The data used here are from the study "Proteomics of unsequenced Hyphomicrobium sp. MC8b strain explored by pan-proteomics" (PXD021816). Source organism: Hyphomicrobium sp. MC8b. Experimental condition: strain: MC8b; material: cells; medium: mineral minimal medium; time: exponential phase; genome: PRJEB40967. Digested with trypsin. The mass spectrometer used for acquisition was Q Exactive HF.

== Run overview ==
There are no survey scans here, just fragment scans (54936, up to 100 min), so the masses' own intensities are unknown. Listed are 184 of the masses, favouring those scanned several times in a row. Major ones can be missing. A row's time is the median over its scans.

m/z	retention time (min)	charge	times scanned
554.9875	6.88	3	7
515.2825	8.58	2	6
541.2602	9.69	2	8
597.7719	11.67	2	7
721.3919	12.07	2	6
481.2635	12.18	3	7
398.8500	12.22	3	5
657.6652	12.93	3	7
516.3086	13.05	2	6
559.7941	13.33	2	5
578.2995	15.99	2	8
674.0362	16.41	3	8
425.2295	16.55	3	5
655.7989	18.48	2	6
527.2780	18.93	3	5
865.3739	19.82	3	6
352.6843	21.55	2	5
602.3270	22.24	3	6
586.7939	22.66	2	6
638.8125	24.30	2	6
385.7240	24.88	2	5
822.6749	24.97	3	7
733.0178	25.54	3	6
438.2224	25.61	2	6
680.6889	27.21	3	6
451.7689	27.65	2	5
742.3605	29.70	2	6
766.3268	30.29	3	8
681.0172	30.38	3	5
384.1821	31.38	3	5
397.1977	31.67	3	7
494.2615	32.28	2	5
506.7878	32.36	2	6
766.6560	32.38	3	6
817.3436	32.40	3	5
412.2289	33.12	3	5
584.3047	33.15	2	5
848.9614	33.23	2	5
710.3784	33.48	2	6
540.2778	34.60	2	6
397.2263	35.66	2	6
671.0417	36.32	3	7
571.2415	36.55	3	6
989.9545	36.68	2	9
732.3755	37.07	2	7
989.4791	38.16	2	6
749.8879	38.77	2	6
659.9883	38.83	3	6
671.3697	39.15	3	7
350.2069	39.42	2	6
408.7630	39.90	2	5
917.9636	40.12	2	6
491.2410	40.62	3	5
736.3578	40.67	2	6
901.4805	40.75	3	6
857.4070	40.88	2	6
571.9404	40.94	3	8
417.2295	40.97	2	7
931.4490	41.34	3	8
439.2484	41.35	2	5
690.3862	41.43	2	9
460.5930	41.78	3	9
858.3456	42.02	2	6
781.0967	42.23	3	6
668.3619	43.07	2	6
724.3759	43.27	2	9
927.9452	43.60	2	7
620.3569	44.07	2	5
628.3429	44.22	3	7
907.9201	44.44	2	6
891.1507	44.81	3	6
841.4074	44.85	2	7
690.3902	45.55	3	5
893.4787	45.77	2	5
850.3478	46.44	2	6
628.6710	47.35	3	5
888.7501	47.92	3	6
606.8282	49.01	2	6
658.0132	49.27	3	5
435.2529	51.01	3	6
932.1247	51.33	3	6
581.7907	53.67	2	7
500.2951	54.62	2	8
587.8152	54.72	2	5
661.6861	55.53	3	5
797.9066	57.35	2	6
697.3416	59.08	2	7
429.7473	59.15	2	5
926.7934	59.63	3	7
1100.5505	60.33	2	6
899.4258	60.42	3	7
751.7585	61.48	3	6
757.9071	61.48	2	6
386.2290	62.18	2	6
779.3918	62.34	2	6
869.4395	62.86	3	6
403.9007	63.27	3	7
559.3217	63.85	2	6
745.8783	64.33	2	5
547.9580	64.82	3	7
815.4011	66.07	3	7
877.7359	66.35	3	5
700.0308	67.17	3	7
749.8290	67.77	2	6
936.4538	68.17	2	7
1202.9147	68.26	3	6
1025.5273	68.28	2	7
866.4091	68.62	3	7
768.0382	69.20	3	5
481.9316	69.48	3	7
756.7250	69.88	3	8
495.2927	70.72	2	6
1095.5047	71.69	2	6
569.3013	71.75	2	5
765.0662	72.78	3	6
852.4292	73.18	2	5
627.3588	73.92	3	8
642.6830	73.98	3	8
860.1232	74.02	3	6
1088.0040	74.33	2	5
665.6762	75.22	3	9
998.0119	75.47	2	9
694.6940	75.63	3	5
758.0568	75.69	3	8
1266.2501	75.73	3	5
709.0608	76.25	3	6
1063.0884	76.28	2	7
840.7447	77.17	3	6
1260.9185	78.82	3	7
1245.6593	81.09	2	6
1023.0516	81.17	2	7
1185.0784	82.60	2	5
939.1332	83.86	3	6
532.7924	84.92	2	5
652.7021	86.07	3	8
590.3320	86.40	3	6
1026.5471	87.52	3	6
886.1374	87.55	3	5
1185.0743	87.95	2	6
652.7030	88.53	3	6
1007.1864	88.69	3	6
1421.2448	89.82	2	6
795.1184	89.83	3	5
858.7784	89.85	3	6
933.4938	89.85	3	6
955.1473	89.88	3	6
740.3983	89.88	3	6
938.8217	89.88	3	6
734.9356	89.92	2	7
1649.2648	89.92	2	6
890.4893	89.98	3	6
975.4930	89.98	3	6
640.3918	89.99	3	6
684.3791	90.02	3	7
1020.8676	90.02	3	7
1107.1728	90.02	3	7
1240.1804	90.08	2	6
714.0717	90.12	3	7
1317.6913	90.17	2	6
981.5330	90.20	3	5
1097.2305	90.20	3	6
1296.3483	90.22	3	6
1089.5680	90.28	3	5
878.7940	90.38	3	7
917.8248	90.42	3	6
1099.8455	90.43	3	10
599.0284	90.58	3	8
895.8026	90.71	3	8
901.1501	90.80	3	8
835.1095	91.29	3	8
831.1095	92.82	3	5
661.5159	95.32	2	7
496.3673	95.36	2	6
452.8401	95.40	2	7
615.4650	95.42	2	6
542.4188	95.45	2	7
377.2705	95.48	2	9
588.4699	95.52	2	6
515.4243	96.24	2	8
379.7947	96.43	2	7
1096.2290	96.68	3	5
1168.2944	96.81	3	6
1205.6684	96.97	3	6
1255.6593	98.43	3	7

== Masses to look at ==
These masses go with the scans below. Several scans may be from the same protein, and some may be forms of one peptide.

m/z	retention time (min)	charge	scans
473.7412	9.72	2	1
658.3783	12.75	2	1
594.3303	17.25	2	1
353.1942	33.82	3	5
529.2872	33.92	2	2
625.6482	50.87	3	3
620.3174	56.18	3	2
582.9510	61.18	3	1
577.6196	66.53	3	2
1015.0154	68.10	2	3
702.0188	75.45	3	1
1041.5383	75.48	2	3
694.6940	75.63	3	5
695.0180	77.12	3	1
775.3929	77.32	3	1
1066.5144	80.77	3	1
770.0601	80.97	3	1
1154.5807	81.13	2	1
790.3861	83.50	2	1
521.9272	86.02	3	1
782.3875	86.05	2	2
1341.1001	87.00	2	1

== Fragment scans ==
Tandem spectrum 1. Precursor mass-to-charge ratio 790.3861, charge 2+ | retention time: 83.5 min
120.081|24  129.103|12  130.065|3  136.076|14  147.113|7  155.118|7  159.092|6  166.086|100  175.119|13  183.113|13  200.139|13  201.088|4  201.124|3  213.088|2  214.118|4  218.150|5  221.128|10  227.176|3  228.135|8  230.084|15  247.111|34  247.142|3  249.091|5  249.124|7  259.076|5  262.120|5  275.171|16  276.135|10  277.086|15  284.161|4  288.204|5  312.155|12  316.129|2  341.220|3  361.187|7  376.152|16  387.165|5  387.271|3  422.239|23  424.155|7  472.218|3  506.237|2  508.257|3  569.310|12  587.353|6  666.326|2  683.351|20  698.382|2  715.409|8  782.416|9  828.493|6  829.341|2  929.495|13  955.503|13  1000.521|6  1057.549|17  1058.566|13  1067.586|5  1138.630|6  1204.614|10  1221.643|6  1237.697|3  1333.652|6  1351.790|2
Candidates:
1. VM[Oxidation]EFGAFVNFFGAK	99%
Source protein: a variant or close relative of Polyribonucleotide nucleotidyltransferase (pnp, A0A1I7NTK7, Hyphomicrobium facile)
Ion assignments: y(1) (147.113); y(2) (218.150); y(3) (275.171); y(4) (422.239); y(5) (569.310); y(6) (683.351); y(7) (782.416); y(8) (929.495); y(9) (1000.521); y(10) (1057.549); y(11) (1204.614); y(12) (1333.652); b(2) (247.111); b(3) (376.152); y(1)-H2O (129.103); y(2)-H2O (200.139); y(2)-NH3 (201.124); y(6)-NH3 (666.326); b(2)-CH4SO (183.113); b(3)-CH4SO (312.155); internal FGA (276.135); internal FVN (361.187); internal M[Oxidation]EF (424.155); internal FVNF (508.257); F immonium (120.081)

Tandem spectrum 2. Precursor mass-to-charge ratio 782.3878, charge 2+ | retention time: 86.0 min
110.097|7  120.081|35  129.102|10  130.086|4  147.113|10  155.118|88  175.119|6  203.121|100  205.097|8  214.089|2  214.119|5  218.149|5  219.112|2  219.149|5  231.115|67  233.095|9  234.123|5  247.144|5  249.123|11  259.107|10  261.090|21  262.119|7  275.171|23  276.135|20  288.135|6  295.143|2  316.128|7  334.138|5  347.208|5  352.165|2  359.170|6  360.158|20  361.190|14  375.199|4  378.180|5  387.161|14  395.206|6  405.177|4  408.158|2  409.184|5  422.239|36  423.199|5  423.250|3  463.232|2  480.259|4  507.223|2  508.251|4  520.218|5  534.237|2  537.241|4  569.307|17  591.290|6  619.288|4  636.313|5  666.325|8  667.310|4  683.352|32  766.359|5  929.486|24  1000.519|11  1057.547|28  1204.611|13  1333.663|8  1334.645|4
Against scan 1, this peptide measures about 16.00 Da lighter. Shared peaks include that scan's y(4), y(5), y(6), y(8), y(9), y(10), y(11) and y(12). Moved by the same mass: that scan's b(2) to 231.115, b(3) to 360.158.
Candidates:
1. VMEFGAFVNFFGAK	99%
Source protein: a variant or close relative of Polyribonucleotide nucleotidyltransferase (pnp, A0A1I7NTK7, Hyphomicrobium facile)
Ion assignments: y(1) (147.113); y(2) (218.149); y(3) (275.171); y(4) (422.239); y(5) (569.307); y(6) (683.352); y(8) (929.486); y(9) (1000.519); y(10) (1057.547); y(11) (1204.611); y(12) (1333.663); b(2) (231.115); b(3) (360.158); b(4) (507.223); y(1)-H2O (129.102); y(1)-NH3 (130.086); y(6)-NH3 (666.325); a(2) (203.121); internal FG (205.097); internal VN (214.119); internal AF (219.112); internal FV-CO (219.149); internal ME-CO (233.095); internal NF-CO (234.123); internal FV (247.144); internal ME (261.090); internal NF (262.119); internal FGA (276.135); internal FF (295.143); internal EFG-H2O (316.128); internal EFG (334.138); internal FFG (352.165); internal GAFV (375.199); internal EFGA (405.177); internal MEF (408.158); internal NFF (409.184); internal FGAF (423.199); internal FVNF (508.251); F immonium (120.081)

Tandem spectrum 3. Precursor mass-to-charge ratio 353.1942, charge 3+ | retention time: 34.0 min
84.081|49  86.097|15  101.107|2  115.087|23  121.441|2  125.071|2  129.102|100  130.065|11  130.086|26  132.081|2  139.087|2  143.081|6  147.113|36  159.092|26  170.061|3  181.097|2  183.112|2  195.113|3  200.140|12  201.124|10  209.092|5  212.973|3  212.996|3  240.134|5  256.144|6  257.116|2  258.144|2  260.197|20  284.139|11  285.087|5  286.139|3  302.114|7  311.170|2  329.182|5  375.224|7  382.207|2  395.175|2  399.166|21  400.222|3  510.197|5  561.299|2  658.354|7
Candidates:
1. AAKEPWDIK	99%
Source protein: Polyribonucleotide nucleotidyltransferase (pnp, A0A1I7NTK7, Hyphomicrobium facile)
Ion assignments: y(1) (147.113); y(2) (260.197); y(3) (375.224); y(4) (561.299); y(5) (658.354); b(2) (143.081); b(4) (400.222); y(1)-H2O (129.102); y(1)-NH3 (130.086); b(2)-H2O (125.071); b(4)-H2O (382.207); b(5)-H2O++ (240.134); a(2) (115.087); internal AKE-H2O (311.170); internal AKE (329.182); internal PWD (399.166); K-NH3 immonium (84.081); L/I immonium (86.097); K immonium (101.107); W immonium (159.092)

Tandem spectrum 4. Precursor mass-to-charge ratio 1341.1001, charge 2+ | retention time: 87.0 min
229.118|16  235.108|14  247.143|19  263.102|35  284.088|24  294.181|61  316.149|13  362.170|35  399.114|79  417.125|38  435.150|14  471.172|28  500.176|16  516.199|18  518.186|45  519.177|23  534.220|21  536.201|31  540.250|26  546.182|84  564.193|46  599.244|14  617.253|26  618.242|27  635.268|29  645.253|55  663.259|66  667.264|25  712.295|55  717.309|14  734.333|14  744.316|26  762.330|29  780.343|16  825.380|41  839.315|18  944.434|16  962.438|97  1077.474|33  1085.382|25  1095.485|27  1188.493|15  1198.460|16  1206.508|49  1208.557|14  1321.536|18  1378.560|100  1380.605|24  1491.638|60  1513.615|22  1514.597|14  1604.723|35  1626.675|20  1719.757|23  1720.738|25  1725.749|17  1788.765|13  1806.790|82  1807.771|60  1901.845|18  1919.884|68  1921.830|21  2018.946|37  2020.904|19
Candidates:
1. EGDDFVVLSDILGDEDHLGDMDFK	99%
Source protein: a variant or close relative of Polyribonucleotide nucleotidyltransferase (pnp, A0A1I7NTK7, Hyphomicrobium facile)
Ion assignments: y(2) (294.181); y(4) (540.250); y(6) (712.295); y(7) (825.380); y(10) (1206.508); y(11) (1321.536); y(12) (1378.560); y(13) (1491.638); y(16) (1806.790); y(17) (1919.884); y(18) (2018.946); b(4) (417.125); b(5) (564.193); b(6) (663.259); b(7) (762.330); b(9) (962.438); b(10) (1077.474); b(15) (1604.723); b(16) (1719.757); y(10)-H2O (1188.493); y(16)-H2O (1788.765); y(17)-H2O (1901.845); b(3)-H2O (284.088); b(4)-H2O (399.114); b(5)-H2O (546.182); b(6)-H2O (645.253); b(7)-H2O (744.316); b(9)-H2O (944.434); a(5) (536.201); a(6) (635.268); a(7) (734.333); internal DI (229.118); internal DF-CO (235.108); internal FV (247.143); internal DF (263.102); internal LSD (316.149); internal DFV (362.170); internal GDDF (435.150)

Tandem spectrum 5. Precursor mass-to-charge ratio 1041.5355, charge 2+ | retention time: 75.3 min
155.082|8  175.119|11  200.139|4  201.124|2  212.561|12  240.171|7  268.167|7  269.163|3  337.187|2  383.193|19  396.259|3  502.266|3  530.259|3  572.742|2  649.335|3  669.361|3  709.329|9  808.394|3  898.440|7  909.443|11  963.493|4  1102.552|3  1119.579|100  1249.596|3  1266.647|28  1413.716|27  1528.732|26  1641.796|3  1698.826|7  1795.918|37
Candidates:
1. SAKPGIDFFPLTVNYQER	99%
Source protein: Polyribonucleotide nucleotidyltransferase (pnp, A0A1I7NTK7, Hyphomicrobium facile)
Ion assignments: y(1) (175.119); y(5) (709.329); y(6) (808.394); y(7) (909.443); y(9) (1119.579); y(10) (1266.647); y(11) (1413.716); y(12) (1528.732); y(13) (1641.796); y(14) (1698.826); y(15) (1795.918); y(15)++ (898.440); b(7) (669.361); b(9) (963.493); y(9)-NH3 (1102.552); y(10)-NH3 (1249.596); b(3)-H2O (269.163); internal PG (155.082); internal AK (200.139); internal TV (201.124); internal PGI (268.167); internal PGID (383.193); internal KPGI (396.259); internal PGIDF (530.259)

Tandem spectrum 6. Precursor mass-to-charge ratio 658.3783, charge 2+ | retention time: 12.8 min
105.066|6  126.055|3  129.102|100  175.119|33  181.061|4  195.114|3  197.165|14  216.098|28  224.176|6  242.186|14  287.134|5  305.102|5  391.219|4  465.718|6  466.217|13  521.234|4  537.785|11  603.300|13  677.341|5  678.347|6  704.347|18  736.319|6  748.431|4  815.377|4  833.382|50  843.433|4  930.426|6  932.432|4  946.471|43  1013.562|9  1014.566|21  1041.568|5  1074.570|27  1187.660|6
Candidates:
1. KLKLETGHYAR	99%
Source protein: Polyribonucleotide nucleotidyltransferase (pnp, A0A1I7NTK7, Hyphomicrobium facile)
Ion assignments: y(1) (175.119); y(5) (603.300); y(6) (704.347); y(8) (946.471); y(9) (1074.570); y(9)++ (537.785); y(10) (1187.660); b(2) (242.186); y(7)-H2O (815.377); b(2)-H2O (224.176)

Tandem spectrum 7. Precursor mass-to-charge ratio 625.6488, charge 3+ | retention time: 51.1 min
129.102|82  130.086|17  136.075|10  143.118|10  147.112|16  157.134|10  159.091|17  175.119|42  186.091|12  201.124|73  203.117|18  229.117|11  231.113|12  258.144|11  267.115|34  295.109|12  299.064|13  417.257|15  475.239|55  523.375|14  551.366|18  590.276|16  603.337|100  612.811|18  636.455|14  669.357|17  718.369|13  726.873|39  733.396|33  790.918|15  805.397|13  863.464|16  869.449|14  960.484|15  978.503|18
Candidates:
1. M[Oxidation]FDIHRVEIDWGGRK	99%
Source protein: Polyribonucleotide nucleotidyltransferase (pnp, A0A1I7NTK7, Hyphomicrobium facile)
Ion assignments: y(1) (147.112); y(4) (417.257); y(5) (603.337); y(6) (718.369); y(8) (960.484); y(12)++ (733.396); y(13)++ (790.918); b(2) (295.109); y(1)-H2O (129.102); y(1)-NH3 (130.086); b(2)-CH4SO (231.113); a(2) (267.115); W immonium (159.091)

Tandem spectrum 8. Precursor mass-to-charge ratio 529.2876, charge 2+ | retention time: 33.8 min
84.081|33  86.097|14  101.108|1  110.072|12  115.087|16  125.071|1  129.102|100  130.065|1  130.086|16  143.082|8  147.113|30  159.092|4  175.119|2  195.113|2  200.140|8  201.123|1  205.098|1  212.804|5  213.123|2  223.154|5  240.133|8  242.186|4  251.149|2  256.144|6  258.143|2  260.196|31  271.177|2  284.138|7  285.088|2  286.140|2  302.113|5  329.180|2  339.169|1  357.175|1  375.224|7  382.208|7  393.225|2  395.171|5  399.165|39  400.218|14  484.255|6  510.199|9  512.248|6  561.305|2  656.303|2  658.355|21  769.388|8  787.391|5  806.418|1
The same neutral mass as scan 3, at another charge and at about the same time. The peaks in common include that scan's b(2), b(4), y(1), y(2), y(3), y(4) and y(5).
Candidates:
1. AAKEPWDIK	99%
Source protein: Polyribonucleotide nucleotidyltransferase (pnp, A0A1I7NTK7, Hyphomicrobium facile)
Ion assignments: y(1) (147.113); y(2) (260.196); y(3) (375.224); y(4) (561.305); y(5) (658.355); y(6) (787.391); b(2) (143.082); b(3) (271.177); b(4) (400.218); y(1)-H2O (129.102); y(1)-NH3 (130.086); y(2)-H2O (242.186); y(6)-H2O (769.388); b(2)-H2O (125.071); b(4)-H2O (382.208); b(5)-H2O++ (240.133); a(2) (115.087); internal AK (200.140); internal PW-CO (256.144); internal KE (258.143); internal PW (284.138); internal WD (302.113); internal AKE (329.180); internal PWD (399.165); internal PWDI (512.248); K-NH3 immonium (84.081); L/I immonium (86.097); K immonium (101.108); W immonium (159.092)

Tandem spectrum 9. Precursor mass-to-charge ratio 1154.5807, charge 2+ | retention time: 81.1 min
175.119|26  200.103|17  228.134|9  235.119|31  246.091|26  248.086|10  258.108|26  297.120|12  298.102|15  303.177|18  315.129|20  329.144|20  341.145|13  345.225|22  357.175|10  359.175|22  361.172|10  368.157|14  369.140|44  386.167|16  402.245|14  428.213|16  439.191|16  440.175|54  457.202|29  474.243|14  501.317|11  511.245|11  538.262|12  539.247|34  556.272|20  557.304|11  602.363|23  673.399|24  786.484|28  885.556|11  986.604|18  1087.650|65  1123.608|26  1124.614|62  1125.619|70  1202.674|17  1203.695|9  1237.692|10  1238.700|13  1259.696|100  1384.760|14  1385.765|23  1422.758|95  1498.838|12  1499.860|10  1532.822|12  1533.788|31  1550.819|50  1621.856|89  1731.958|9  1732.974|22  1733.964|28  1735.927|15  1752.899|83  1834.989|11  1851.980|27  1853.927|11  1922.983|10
Candidates:
1. QADAAVMAQYGDTTVLATVVGAR	99%
Source protein: Polyribonucleotide nucleotidyltransferase (pnp, A0A1I7NTK7, Hyphomicrobium facile)
Ion assignments: y(1) (175.119); y(3) (303.177); y(4) (402.245); y(5) (501.317); y(6) (602.363); y(7) (673.399); y(8) (786.484); y(9) (885.556); y(10) (986.604); y(11) (1087.650); y(12) (1202.674); y(13) (1259.696); y(14) (1422.758); y(15) (1550.819); y(16) (1621.856); y(17) (1752.899); y(18) (1851.980); b(2) (200.103); b(3) (315.129); b(4) (386.167); b(5) (457.202); b(6) (556.272); y(15)-NH3 (1533.788); b(3)-H2O (297.120); b(3)-NH3 (298.102); b(4)-H2O (368.157); b(4)-NH3 (369.140); b(5)-H2O (439.191); b(5)-NH3 (440.175); b(6)-H2O (538.262); b(6)-NH3 (539.247); internal VGA (228.134); internal ADA (258.108); internal ADAA (329.144); internal DAAV (357.175)

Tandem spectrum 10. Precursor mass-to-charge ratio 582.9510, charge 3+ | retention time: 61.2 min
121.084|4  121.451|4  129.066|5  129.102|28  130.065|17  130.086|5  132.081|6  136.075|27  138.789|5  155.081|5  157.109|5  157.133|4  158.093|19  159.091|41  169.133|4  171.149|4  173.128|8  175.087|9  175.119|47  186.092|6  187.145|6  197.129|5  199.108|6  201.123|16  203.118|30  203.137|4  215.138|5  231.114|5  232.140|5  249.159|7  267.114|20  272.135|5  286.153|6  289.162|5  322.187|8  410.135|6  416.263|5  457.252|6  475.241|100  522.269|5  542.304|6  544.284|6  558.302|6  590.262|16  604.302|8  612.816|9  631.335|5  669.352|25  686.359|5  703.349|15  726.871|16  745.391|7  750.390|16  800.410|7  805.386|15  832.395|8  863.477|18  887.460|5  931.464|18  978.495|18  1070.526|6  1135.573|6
Compared with scan 7, the neutral mass is about 128.09 Da lighter. Shifted by that mass, divided by the ion's charge: that scan's y(4) to 289.162 (y(3) here), y(5) to 475.241 (y(4) here), y(6) to 590.262 (y(5) here), y(8) to 832.395 (y(7) here), y(12)++ to 669.352 (y(11)++ here).
Candidates:
1. M[Oxidation]FDIHRVEIDWGGR	99%
Source protein: Polyribonucleotide nucleotidyltransferase (pnp, A0A1I7NTK7, Hyphomicrobium facile)
Ion assignments: y(1) (175.119); y(2) (232.140); y(3) (289.162); y(4) (475.241); y(5) (590.262); y(6) (703.349); y(7) (832.395); y(8) (931.464); y(9)++ (544.284); y(10)++ (612.816); y(11)++ (669.352); y(12)++ (726.871); y(13)++ (800.410); b(3) (410.135); y(1)-H2O (157.109); y(1)-NH3 (158.093); y(3)-NH3 (272.135); y(9)-NH3 (1070.526); y(10)-NH3++ (604.302); b(2)-CH4SO (231.114); a(2) (267.114); W immonium (159.091)

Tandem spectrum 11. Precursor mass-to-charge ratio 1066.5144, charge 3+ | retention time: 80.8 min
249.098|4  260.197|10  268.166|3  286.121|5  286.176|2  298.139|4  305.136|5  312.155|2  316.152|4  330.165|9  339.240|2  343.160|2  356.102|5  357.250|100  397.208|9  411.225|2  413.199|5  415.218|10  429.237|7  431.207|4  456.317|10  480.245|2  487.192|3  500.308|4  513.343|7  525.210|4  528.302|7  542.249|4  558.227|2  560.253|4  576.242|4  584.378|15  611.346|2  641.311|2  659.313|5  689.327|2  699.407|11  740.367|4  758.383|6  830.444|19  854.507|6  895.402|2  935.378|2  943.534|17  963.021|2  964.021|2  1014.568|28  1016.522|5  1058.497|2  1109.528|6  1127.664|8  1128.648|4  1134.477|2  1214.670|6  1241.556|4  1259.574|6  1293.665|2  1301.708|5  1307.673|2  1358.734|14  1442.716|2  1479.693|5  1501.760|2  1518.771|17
Candidates:
1. VVSEITESNGSSSMATVC[Carbamidomethyl]GSSLALMDAGVPLK	99%
Source protein: a variant or close relative of Polyribonucleotide nucleotidyltransferase (pnp, A0A1I7NTK7, Hyphomicrobium facile)
Ion assignments: y(2) (260.197); y(3) (357.250); y(4) (456.317); y(5) (513.343); y(6) (584.378); y(7) (699.407); y(8) (830.444); y(9) (943.534); y(10) (1014.568); y(11) (1127.664); y(12) (1214.670); y(13) (1301.708); y(14) (1358.734); y(15) (1518.771); b(3) (286.176); b(4) (415.218); b(5) (528.302); b(7) (758.383); y(3)-H2O (339.240); y(15)-NH3 (1501.760); b(3)-H2O (268.166); b(4)-H2O (397.208); b(6)-H2O (611.346); b(13)-H2O (1259.574); a(5) (500.308); internal VSE-H2O (298.139); internal SEI-H2O (312.155); internal VSE (316.152); internal SEI (330.165); internal DAGV (343.160); internal VSEI (429.237)

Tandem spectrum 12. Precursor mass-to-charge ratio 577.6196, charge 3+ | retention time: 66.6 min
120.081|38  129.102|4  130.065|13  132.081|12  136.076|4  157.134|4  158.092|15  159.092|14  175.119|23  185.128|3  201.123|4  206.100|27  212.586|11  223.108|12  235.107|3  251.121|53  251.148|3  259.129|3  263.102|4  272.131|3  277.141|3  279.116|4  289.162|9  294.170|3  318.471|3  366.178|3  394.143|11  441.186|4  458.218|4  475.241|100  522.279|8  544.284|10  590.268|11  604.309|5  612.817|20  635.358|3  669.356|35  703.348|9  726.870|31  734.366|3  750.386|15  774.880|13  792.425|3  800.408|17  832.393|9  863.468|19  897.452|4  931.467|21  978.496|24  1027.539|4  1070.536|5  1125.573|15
Compared with scan 10, this peptide measures about 15.99 Da lighter. Shared peaks include that scan's y(6), y(7), y(8), y(9)++, y(10)++, y(11)++, y(12)++ and y(13)++. Shifted by that mass: scan 10's b(3) to 394.143.
Candidates:
1. MFDIHRVEIDWGGR	99%
Source protein: Polyribonucleotide nucleotidyltransferase (pnp, A0A1I7NTK7, Hyphomicrobium facile)
Ion assignments: y(1) (175.119); y(3) (289.162); y(4) (475.241); y(5) (590.268); y(6) (703.348); y(7) (832.393); y(8) (931.467); y(9)++ (544.284); y(10)++ (612.817); y(11)++ (669.356); y(12)++ (726.870); y(13)++ (800.408); b(2) (279.116); b(3) (394.143); y(1)-NH3 (158.092); y(4)-NH3 (458.218); y(9)-NH3 (1070.536); a(2) (251.121); internal FD-CO (235.107); internal IH (251.148); internal FD (263.102); internal HR (294.170); internal DIH (366.178); internal DIHR (522.279); F immonium (120.081); W immonium (159.092)

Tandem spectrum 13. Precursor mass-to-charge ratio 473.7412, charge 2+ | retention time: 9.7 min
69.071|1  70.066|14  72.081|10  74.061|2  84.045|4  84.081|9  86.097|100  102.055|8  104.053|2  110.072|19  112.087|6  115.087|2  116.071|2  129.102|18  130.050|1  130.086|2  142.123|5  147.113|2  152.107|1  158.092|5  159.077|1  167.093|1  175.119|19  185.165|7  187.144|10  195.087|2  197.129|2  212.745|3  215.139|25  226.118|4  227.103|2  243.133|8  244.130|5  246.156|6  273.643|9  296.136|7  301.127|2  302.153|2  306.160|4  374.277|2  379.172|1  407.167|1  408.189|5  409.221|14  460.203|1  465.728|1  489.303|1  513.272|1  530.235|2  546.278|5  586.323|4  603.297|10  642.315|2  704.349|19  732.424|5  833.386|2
Relative to scan 6, the neutral mass is about 369.27 Da lighter. Recurring here: scan 6's y(1), y(5) and y(6).
Candidates:
1. LETGHYAR	99%
Source protein: Polyribonucleotide nucleotidyltransferase (pnp, A0A1I7NTK7, Hyphomicrobium facile)
Ion assignments: y(1) (175.119); y(2) (246.156); y(3) (409.221); y(4) (546.278); y(4)++ (273.643); y(5) (603.297); y(5)++ (302.153); y(6) (704.349); y(7) (833.386); b(2) (243.133); y(1)-NH3 (158.092); y(7)-H2O++ (408.189); a(2) (215.139); internal TG (159.077); internal GH-CO (167.093); internal GH (195.087); internal TGH (296.136); internal HY (301.127); T immonium (74.061); E-H2O immonium (84.045); L/I immonium (86.097); E immonium (102.055); H immonium (110.072); R-NH3 immonium (112.087)

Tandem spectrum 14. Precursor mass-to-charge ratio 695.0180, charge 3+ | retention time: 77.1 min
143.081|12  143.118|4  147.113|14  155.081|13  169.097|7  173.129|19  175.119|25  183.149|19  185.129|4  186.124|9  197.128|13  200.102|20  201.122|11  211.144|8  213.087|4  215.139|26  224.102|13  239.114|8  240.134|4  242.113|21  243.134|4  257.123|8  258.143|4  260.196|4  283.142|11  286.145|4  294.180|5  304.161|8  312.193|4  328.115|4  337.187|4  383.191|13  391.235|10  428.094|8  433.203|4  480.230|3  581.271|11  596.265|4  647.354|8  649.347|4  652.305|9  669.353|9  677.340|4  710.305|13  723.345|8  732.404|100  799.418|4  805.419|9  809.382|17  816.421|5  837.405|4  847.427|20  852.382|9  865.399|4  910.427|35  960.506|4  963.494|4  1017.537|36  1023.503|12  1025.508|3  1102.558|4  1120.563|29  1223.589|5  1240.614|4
Compared with scan 5, this peptide measures about 0.98 Da heavier. Recurring here: scan 5's b(7), b(9) and y(1). Moved by the same mass: that scan's y(5) to 710.305, y(6) to 809.382, y(7) to 910.427, y(9) to 1120.563.
Candidates:
1. SAKPGIDFFPLTVNYQ[Deamidated]ER	99%
Source protein: Polyribonucleotide nucleotidyltransferase (pnp, A0A1I7NTK7, Hyphomicrobium facile)
Ion assignments: y(1) (175.119); y(2) (304.161); y(3) (433.203); y(4) (596.265); y(5) (710.305); y(6) (809.382); y(7) (910.427); y(8) (1023.503); y(9) (1120.563); b(7) (669.353); b(8) (816.421); b(9) (963.494); y(9)-H2O (1102.558); internal PLT-H2O (294.180); internal PLT (312.193); internal PGID (383.191)

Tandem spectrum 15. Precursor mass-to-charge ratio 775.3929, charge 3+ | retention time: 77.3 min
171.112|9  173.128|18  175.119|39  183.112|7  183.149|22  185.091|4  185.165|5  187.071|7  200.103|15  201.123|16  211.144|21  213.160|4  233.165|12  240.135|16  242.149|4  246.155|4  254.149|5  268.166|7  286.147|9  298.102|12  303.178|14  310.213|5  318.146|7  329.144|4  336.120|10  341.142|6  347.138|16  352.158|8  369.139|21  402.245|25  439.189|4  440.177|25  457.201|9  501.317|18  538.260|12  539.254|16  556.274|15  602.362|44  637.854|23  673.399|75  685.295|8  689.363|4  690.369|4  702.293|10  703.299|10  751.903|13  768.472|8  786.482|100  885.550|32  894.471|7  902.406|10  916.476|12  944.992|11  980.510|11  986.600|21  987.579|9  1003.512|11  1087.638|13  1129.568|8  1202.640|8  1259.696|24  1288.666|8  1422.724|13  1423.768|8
Against scan 9, the neutral mass is about 16.01 Da heavier. The peaks in common include that scan's y(5), y(6), y(7), y(8), y(9), y(10), y(11) and y(13).
Candidates:
1. QADAAVM[Oxidation]AQYGDTTVLATVVGAR	99%
Source protein: Polyribonucleotide nucleotidyltransferase (pnp, A0A1I7NTK7, Hyphomicrobium facile)
Ion assignments: y(1) (175.119); y(2) (246.155); y(3) (303.178); y(4) (402.245); y(5) (501.317); y(6) (602.362); y(7) (673.399); y(8) (786.482); y(9) (885.550); y(10) (986.600); y(11) (1087.638); y(13) (1259.696); b(2) (200.103); b(5) (457.201); b(6) (556.274); b(7) (703.299); b(9) (902.406); y(3)-NH3 (286.147); y(8)-H2O (768.472); b(3)-NH3 (298.102); b(4)-NH3 (369.139); b(5)-H2O (439.189); b(5)-NH3 (440.177); b(6)-H2O (538.260); b(6)-NH3 (539.254); b(7)-H2O (685.295); internal AV (171.112); internal TV-CO (173.128); internal TV-H2O (183.112); internal VL-CO (185.165); internal AD (187.071); internal TV (201.123); internal VL (213.160); internal AAV (242.149); internal AVM[Oxidation] (318.146); internal ADAA (329.144); internal YGD (336.120); internal M[Oxidation]AQ (347.138)

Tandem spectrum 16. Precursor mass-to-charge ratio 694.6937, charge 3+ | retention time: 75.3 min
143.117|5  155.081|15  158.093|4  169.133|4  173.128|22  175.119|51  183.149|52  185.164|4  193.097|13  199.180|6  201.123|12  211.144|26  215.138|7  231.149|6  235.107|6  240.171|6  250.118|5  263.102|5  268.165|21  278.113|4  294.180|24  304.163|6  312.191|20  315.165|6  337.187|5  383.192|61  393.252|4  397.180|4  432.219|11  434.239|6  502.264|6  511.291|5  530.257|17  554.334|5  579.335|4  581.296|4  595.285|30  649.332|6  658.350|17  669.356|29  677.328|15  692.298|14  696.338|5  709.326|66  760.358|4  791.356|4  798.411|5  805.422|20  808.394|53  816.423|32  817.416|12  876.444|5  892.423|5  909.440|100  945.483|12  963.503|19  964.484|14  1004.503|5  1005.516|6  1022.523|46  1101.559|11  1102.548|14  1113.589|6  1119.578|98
The same neutral mass as scan 5, at another charge and at about the same time. Shared peaks include that scan's b(7), b(9), y(1), y(5), y(6), y(7) and y(9).
Candidates:
1. SAKPGIDFFPLTVNYQER	99%
Source protein: Polyribonucleotide nucleotidyltransferase (pnp, A0A1I7NTK7, Hyphomicrobium facile)
Ion assignments: y(1) (175.119); y(2) (304.163); y(3) (432.219); y(4) (595.285); y(5) (709.326); y(6) (808.394); y(7) (909.440); y(8) (1022.523); y(9) (1119.578); b(6) (554.334); b(7) (669.356); b(8) (816.423); b(9) (963.503); y(1)-NH3 (158.093); y(5)-NH3 (692.298); y(7)-NH3 (892.423); y(9)-H2O (1101.559); y(9)-NH3 (1102.548); b(8)-H2O (798.411); b(9)-H2O (945.483); b(15)-NH3++ (817.416); internal PG (155.081); internal TV-CO (173.128); internal PL-CO (183.149); internal TV (201.123); internal PL (211.144); internal LT (215.138); internal DF-CO (235.107); internal NY-CO (250.118); internal DF (263.102); internal PGI (268.165); internal NY (278.113); internal PLT-H2O (294.180); internal PLT (312.191); internal TVN (315.165); internal PGID (383.192); internal PGIDF (530.257); internal PGIDFF (677.328)

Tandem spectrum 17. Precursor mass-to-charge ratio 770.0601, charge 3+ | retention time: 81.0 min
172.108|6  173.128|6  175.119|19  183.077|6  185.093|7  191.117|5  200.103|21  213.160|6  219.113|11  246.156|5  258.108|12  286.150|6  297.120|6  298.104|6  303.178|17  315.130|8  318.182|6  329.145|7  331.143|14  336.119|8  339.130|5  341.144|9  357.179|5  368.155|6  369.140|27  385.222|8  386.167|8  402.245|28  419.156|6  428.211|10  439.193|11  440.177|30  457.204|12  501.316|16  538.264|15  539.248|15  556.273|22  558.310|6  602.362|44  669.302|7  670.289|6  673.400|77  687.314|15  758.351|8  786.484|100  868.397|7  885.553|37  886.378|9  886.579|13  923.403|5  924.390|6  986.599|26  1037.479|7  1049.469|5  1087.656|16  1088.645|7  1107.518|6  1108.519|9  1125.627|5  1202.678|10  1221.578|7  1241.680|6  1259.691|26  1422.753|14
Same neutral mass as scan 9, at another charge and at about the same time. The peaks in common include that scan's y(7), y(8), y(9), y(10), y(11), y(12), y(13) and y(14).
Candidates:
1. QADAAVMAQYGDTTVLATVVGAR	99%
Source protein: Polyribonucleotide nucleotidyltransferase (pnp, A0A1I7NTK7, Hyphomicrobium facile)
Ion assignments: y(1) (175.119); y(2) (246.156); y(3) (303.178); y(4) (402.245); y(5) (501.316); y(6) (602.362); y(7) (673.400); y(8) (786.484); y(9) (885.553); y(10) (986.599); y(11) (1087.656); y(12) (1202.678); y(13) (1259.691); y(14) (1422.753); b(2) (200.103); b(3) (315.130); b(4) (386.167); b(5) (457.204); b(6) (556.273); b(7) (687.314); b(8) (758.351); b(10) (1049.469); y(3)-NH3 (286.150); y(4)-NH3 (385.222); y(13)-H2O (1241.680); b(2)-NH3 (183.077); b(3)-H2O (297.120); b(3)-NH3 (298.104); b(4)-H2O (368.155); b(4)-NH3 (369.140); b(5)-H2O (439.193); b(5)-NH3 (440.177); b(6)-H2O (538.264); b(6)-NH3 (539.248); b(7)-H2O (669.302); b(7)-NH3 (670.289); b(9)-H2O (868.397); a(2) (172.108); internal VL (213.160); internal ADA (258.108); internal ADAA (329.145); internal MAQ (331.143); internal YGD (336.119); internal DAAV (357.179)

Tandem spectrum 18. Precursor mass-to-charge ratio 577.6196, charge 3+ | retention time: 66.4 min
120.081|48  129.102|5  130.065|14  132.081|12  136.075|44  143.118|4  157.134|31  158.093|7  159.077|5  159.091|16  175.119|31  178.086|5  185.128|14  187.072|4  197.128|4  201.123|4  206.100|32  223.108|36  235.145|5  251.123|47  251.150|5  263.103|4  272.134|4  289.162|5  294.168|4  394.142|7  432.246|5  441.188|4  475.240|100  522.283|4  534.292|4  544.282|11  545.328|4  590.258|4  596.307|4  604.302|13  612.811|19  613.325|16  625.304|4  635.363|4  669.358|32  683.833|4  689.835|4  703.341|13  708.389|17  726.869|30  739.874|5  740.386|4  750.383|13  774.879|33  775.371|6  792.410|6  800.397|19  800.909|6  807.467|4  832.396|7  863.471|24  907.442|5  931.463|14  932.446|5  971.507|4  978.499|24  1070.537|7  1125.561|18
Same precursor as scan 12 and at about the same time. Shared peaks include that scan's y(5), y(6), y(7), y(8), y(9)++, y(10)++, y(11)++ and y(12)++.
Candidates:
1. MFDIHRVEIDWGGR	99%
Source protein: Polyribonucleotide nucleotidyltransferase (pnp, A0A1I7NTK7, Hyphomicrobium facile)
Ion assignments: y(1) (175.119); y(3) (289.162); y(4) (475.240); y(5) (590.258); y(6) (703.341); y(7) (832.396); y(8) (931.463); y(9)++ (544.282); y(10)++ (612.811); y(11)++ (669.358); y(12)++ (726.869); b(3) (394.142); b(6) (800.397); y(1)-NH3 (158.093); y(3)-NH3 (272.134); y(9)-NH3 (1070.537); y(10)-NH3++ (604.302); a(2) (251.123); internal IH (251.150); internal FD (263.103); internal HR (294.168); F immonium (120.081); W immonium (159.091)

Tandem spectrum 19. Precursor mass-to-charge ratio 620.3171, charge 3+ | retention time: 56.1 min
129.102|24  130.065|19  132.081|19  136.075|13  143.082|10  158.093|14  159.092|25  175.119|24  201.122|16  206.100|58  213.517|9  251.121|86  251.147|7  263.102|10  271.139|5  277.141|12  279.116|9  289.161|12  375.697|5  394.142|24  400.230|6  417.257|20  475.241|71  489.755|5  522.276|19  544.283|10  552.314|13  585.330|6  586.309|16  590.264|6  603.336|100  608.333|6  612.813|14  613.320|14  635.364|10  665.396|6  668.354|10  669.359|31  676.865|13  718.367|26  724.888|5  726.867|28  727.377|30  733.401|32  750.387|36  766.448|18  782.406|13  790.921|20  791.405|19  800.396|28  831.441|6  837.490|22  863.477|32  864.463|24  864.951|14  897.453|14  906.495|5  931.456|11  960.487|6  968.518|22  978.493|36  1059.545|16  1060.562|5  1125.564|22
Compared with scan 7, this peptide measures about 16.00 Da lighter. Shared peaks include that scan's y(4), y(5), y(6), y(8), y(12)++ and y(13)++. Moved by the same mass: that scan's b(2) to 279.116.
Candidates:
1. MFDIHRVEIDWGGRK	99%
Source protein: Polyribonucleotide nucleotidyltransferase (pnp, A0A1I7NTK7, Hyphomicrobium facile)
Ion assignments: y(4) (417.257); y(5) (603.336); y(6) (718.367); y(7) (831.441); y(8) (960.487); y(9) (1059.545); y(10)++ (608.333); y(11)++ (676.865); y(12)++ (733.401); y(13)++ (790.921); y(14)++ (864.463); b(2) (279.116); b(3) (394.142); b(6) (800.396); y(1)-H2O (129.102); y(4)-NH3 (400.230); y(5)-NH3 (586.309); y(11)-NH3++ (668.354); y(12)-NH3++ (724.888); y(13)-NH3++ (782.406); a(2) (251.121); internal DIHR (522.276); W immonium (159.092)

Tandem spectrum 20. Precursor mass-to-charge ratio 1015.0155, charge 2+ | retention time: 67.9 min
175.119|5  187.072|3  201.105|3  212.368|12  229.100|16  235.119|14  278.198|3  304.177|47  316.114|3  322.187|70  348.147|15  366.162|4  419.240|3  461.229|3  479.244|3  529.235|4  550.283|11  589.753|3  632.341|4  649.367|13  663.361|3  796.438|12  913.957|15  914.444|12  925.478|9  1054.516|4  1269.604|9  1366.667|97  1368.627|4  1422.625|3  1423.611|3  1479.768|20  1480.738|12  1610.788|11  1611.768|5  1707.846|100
Candidates: unknown

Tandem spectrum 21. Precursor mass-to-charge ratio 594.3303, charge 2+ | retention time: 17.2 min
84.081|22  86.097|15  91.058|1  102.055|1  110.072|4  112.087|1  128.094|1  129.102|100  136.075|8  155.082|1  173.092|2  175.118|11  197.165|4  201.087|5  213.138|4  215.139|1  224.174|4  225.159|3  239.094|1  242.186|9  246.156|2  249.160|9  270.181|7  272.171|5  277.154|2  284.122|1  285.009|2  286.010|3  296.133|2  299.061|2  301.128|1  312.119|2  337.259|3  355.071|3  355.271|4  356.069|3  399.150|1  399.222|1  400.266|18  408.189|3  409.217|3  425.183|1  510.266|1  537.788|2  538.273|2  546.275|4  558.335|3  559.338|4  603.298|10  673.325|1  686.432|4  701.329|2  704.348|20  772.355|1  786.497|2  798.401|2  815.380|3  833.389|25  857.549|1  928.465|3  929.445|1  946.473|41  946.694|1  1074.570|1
Against scan 6, the neutral mass is about 128.10 Da lighter. Recurring here: that scan's y(1), y(5), y(6), y(8), y(9) and y(9)++.
Candidates:
1. LKLETGHYAR	99%
Source protein: Polyribonucleotide nucleotidyltransferase (pnp, A0A1I7NTK7, Hyphomicrobium facile)
Ion assignments: y(1) (175.118); y(2) (246.156); y(3) (409.217); y(4) (546.275); y(5) (603.298); y(6) (704.348); y(7) (833.389); y(8) (946.473); y(9) (1074.570); y(9)++ (537.788); b(2) (242.186); b(3) (355.271); y(7)-H2O (815.380); y(7)-H2O++ (408.189); y(8)-H2O (928.465); y(8)-NH3 (929.445); b(2)-H2O (224.174); b(2)-NH3 (225.159); b(3)-H2O (337.259); internal TGH (296.133); internal HY (301.128); K-NH3 immonium (84.081); L/I immonium (86.097); E immonium (102.055); H immonium (110.072); R-NH3 immonium (112.087); Y immonium (136.075)

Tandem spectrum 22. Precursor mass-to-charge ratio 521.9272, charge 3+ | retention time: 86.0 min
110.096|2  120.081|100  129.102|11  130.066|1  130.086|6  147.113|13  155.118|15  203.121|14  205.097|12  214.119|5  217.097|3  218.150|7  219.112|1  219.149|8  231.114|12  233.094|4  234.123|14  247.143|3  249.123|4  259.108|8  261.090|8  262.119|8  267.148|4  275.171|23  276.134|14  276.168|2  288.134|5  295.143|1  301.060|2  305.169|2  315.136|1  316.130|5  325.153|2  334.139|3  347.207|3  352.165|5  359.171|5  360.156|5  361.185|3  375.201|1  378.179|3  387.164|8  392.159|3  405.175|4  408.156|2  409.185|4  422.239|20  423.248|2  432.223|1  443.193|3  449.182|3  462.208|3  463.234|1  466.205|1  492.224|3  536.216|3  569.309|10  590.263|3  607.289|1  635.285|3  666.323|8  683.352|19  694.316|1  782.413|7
The same neutral mass as scan 2, at another charge and at about the same time. Recurring here: that scan's b(2), b(3), y(1), y(2), y(3), y(4), y(5) and y(6).
Candidates:
1. VMEFGAFVNFFGAK	99%
Source protein: a variant or close relative of Polyribonucleotide nucleotidyltransferase (pnp, A0A1I7NTK7, Hyphomicrobium facile)
Ion assignments: y(1) (147.113); y(2) (218.150); y(3) (275.171); y(4) (422.239); y(5) (569.309); y(6) (683.352); y(7) (782.413); b(2) (231.114); b(3) (360.156); b(6) (635.285); y(1)-H2O (129.102); y(1)-NH3 (130.086); y(6)-NH3 (666.323); a(2) (203.121); a(6) (607.289); internal FG (205.097); internal VN (214.119); internal AF (219.112); internal FV-CO (219.149); internal ME-CO (233.094); internal NF-CO (234.123); internal FV (247.143); internal ME (261.090); internal NF (262.119); internal FF-CO (267.148); internal FGA (276.134); internal FF (295.143); internal EFG-H2O (316.130); internal EFG (334.139); internal FFG (352.165); internal FVN (361.185); internal GAFV (375.201); internal EFGA (405.175); internal MEF (408.156); internal NFF (409.185); internal AFVN (432.223); internal NFFG (466.205); F immonium (120.081)

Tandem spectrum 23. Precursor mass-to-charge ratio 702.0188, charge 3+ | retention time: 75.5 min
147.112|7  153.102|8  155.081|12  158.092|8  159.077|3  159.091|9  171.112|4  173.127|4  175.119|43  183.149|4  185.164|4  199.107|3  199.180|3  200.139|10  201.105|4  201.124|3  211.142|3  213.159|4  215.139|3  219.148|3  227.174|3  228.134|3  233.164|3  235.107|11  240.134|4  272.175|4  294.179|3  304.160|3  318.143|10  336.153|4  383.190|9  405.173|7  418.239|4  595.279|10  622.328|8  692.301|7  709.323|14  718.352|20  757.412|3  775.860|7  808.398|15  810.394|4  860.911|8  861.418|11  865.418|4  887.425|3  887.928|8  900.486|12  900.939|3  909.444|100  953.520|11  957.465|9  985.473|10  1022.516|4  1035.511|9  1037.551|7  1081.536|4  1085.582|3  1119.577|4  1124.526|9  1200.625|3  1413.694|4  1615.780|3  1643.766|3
Against scan 16, this peptide measures about 21.98 Da heavier. The peaks in common include that scan's y(1), y(2), y(4), y(5), y(6), y(7), y(8) and y(9). Shifted by that mass: that scan's b(9) to 985.473.
Candidates:
1. SAKPGIDFFPLTVNYQER with a sodium ion in place of a proton (+21.982 Da); the site is not settled	90%
Source protein: Polyribonucleotide nucleotidyltransferase (pnp, A0A1I7NTK7, Hyphomicrobium facile)
Ion assignments: y(1) (175.119); y(2) (304.160); y(4) (595.279); y(5) (709.323); y(6) (808.398); y(7) (909.444); y(8) (1022.516); y(9) (1119.577); y(11) (1413.694); y(12)++ (775.860); y(14)++ (860.911); b(2) (159.077); b(9) (985.473); b(16)++ (900.939); y(1)-NH3 (158.092); y(5)-NH3 (692.301); internal PG (155.081); internal GI (171.112); internal TV-CO (173.127); internal PL-CO (183.149); internal AK (200.139); internal TV (201.124); internal PL (211.142); internal LT (215.139); internal PGID[Cation:Na] (405.173); y(14)++ iso1 (861.418)

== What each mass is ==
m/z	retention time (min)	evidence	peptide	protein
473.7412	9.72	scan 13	LETGHYAR	pnp
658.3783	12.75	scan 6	KLKLETGHYAR	pnp
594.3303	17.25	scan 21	LKLETGHYAR	pnp
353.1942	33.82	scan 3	AAKEPWDIK	pnp
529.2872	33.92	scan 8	AAKEPWDIK	pnp
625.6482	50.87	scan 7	M[Oxidation]FDIHRVEIDWGGRK	pnp
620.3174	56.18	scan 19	MFDIHRVEIDWGGRK	pnp
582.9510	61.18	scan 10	M[Oxidation]FDIHRVEIDWGGR	pnp
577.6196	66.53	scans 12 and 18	MFDIHRVEIDWGGR	pnp
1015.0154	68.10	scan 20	unlabelled	-
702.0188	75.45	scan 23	SAKPGIDFFPLTVNYQER, carrying a sodium ion in place of a proton (+21.982 Da) at an undetermined site	pnp
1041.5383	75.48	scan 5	SAKPGIDFFPLTVNYQER	pnp
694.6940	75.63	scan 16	SAKPGIDFFPLTVNYQER	pnp
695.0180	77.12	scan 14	SAKPGIDFFPLTVNYQ[Deamidated]ER	pnp
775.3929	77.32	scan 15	QADAAVM[Oxidation]AQYGDTTVLATVVGAR	pnp
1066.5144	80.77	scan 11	VVSEITESNGSSSMATVC[Carbamidomethyl]GSSLALMDAGVPLK	a variant or close relative of pnp
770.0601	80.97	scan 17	QADAAVMAQYGDTTVLATVVGAR	pnp
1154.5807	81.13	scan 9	QADAAVMAQYGDTTVLATVVGAR	pnp
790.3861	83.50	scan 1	VM[Oxidation]EFGAFVNFFGAK	a variant or close relative of pnp
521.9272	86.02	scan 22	VMEFGAFVNFFGAK	a variant or close relative of pnp
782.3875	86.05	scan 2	VMEFGAFVNFFGAK	a variant or close relative of pnp
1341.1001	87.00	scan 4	EGDDFVVLSDILGDEDHLGDMDFK	a variant or close relative of pnp

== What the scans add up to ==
- Scans 1, 2, 3, 4, 5, 6, 7, 8, 9, 10, 11, 12, 13, 14, 15, 16, 17, 18, 19, 21, 22 and 23: 11 peptides of Polyribonucleotide nucleotidyltransferase (pnp, A0A1I7NTK7, Hyphomicrobium facile) or of its close relatives.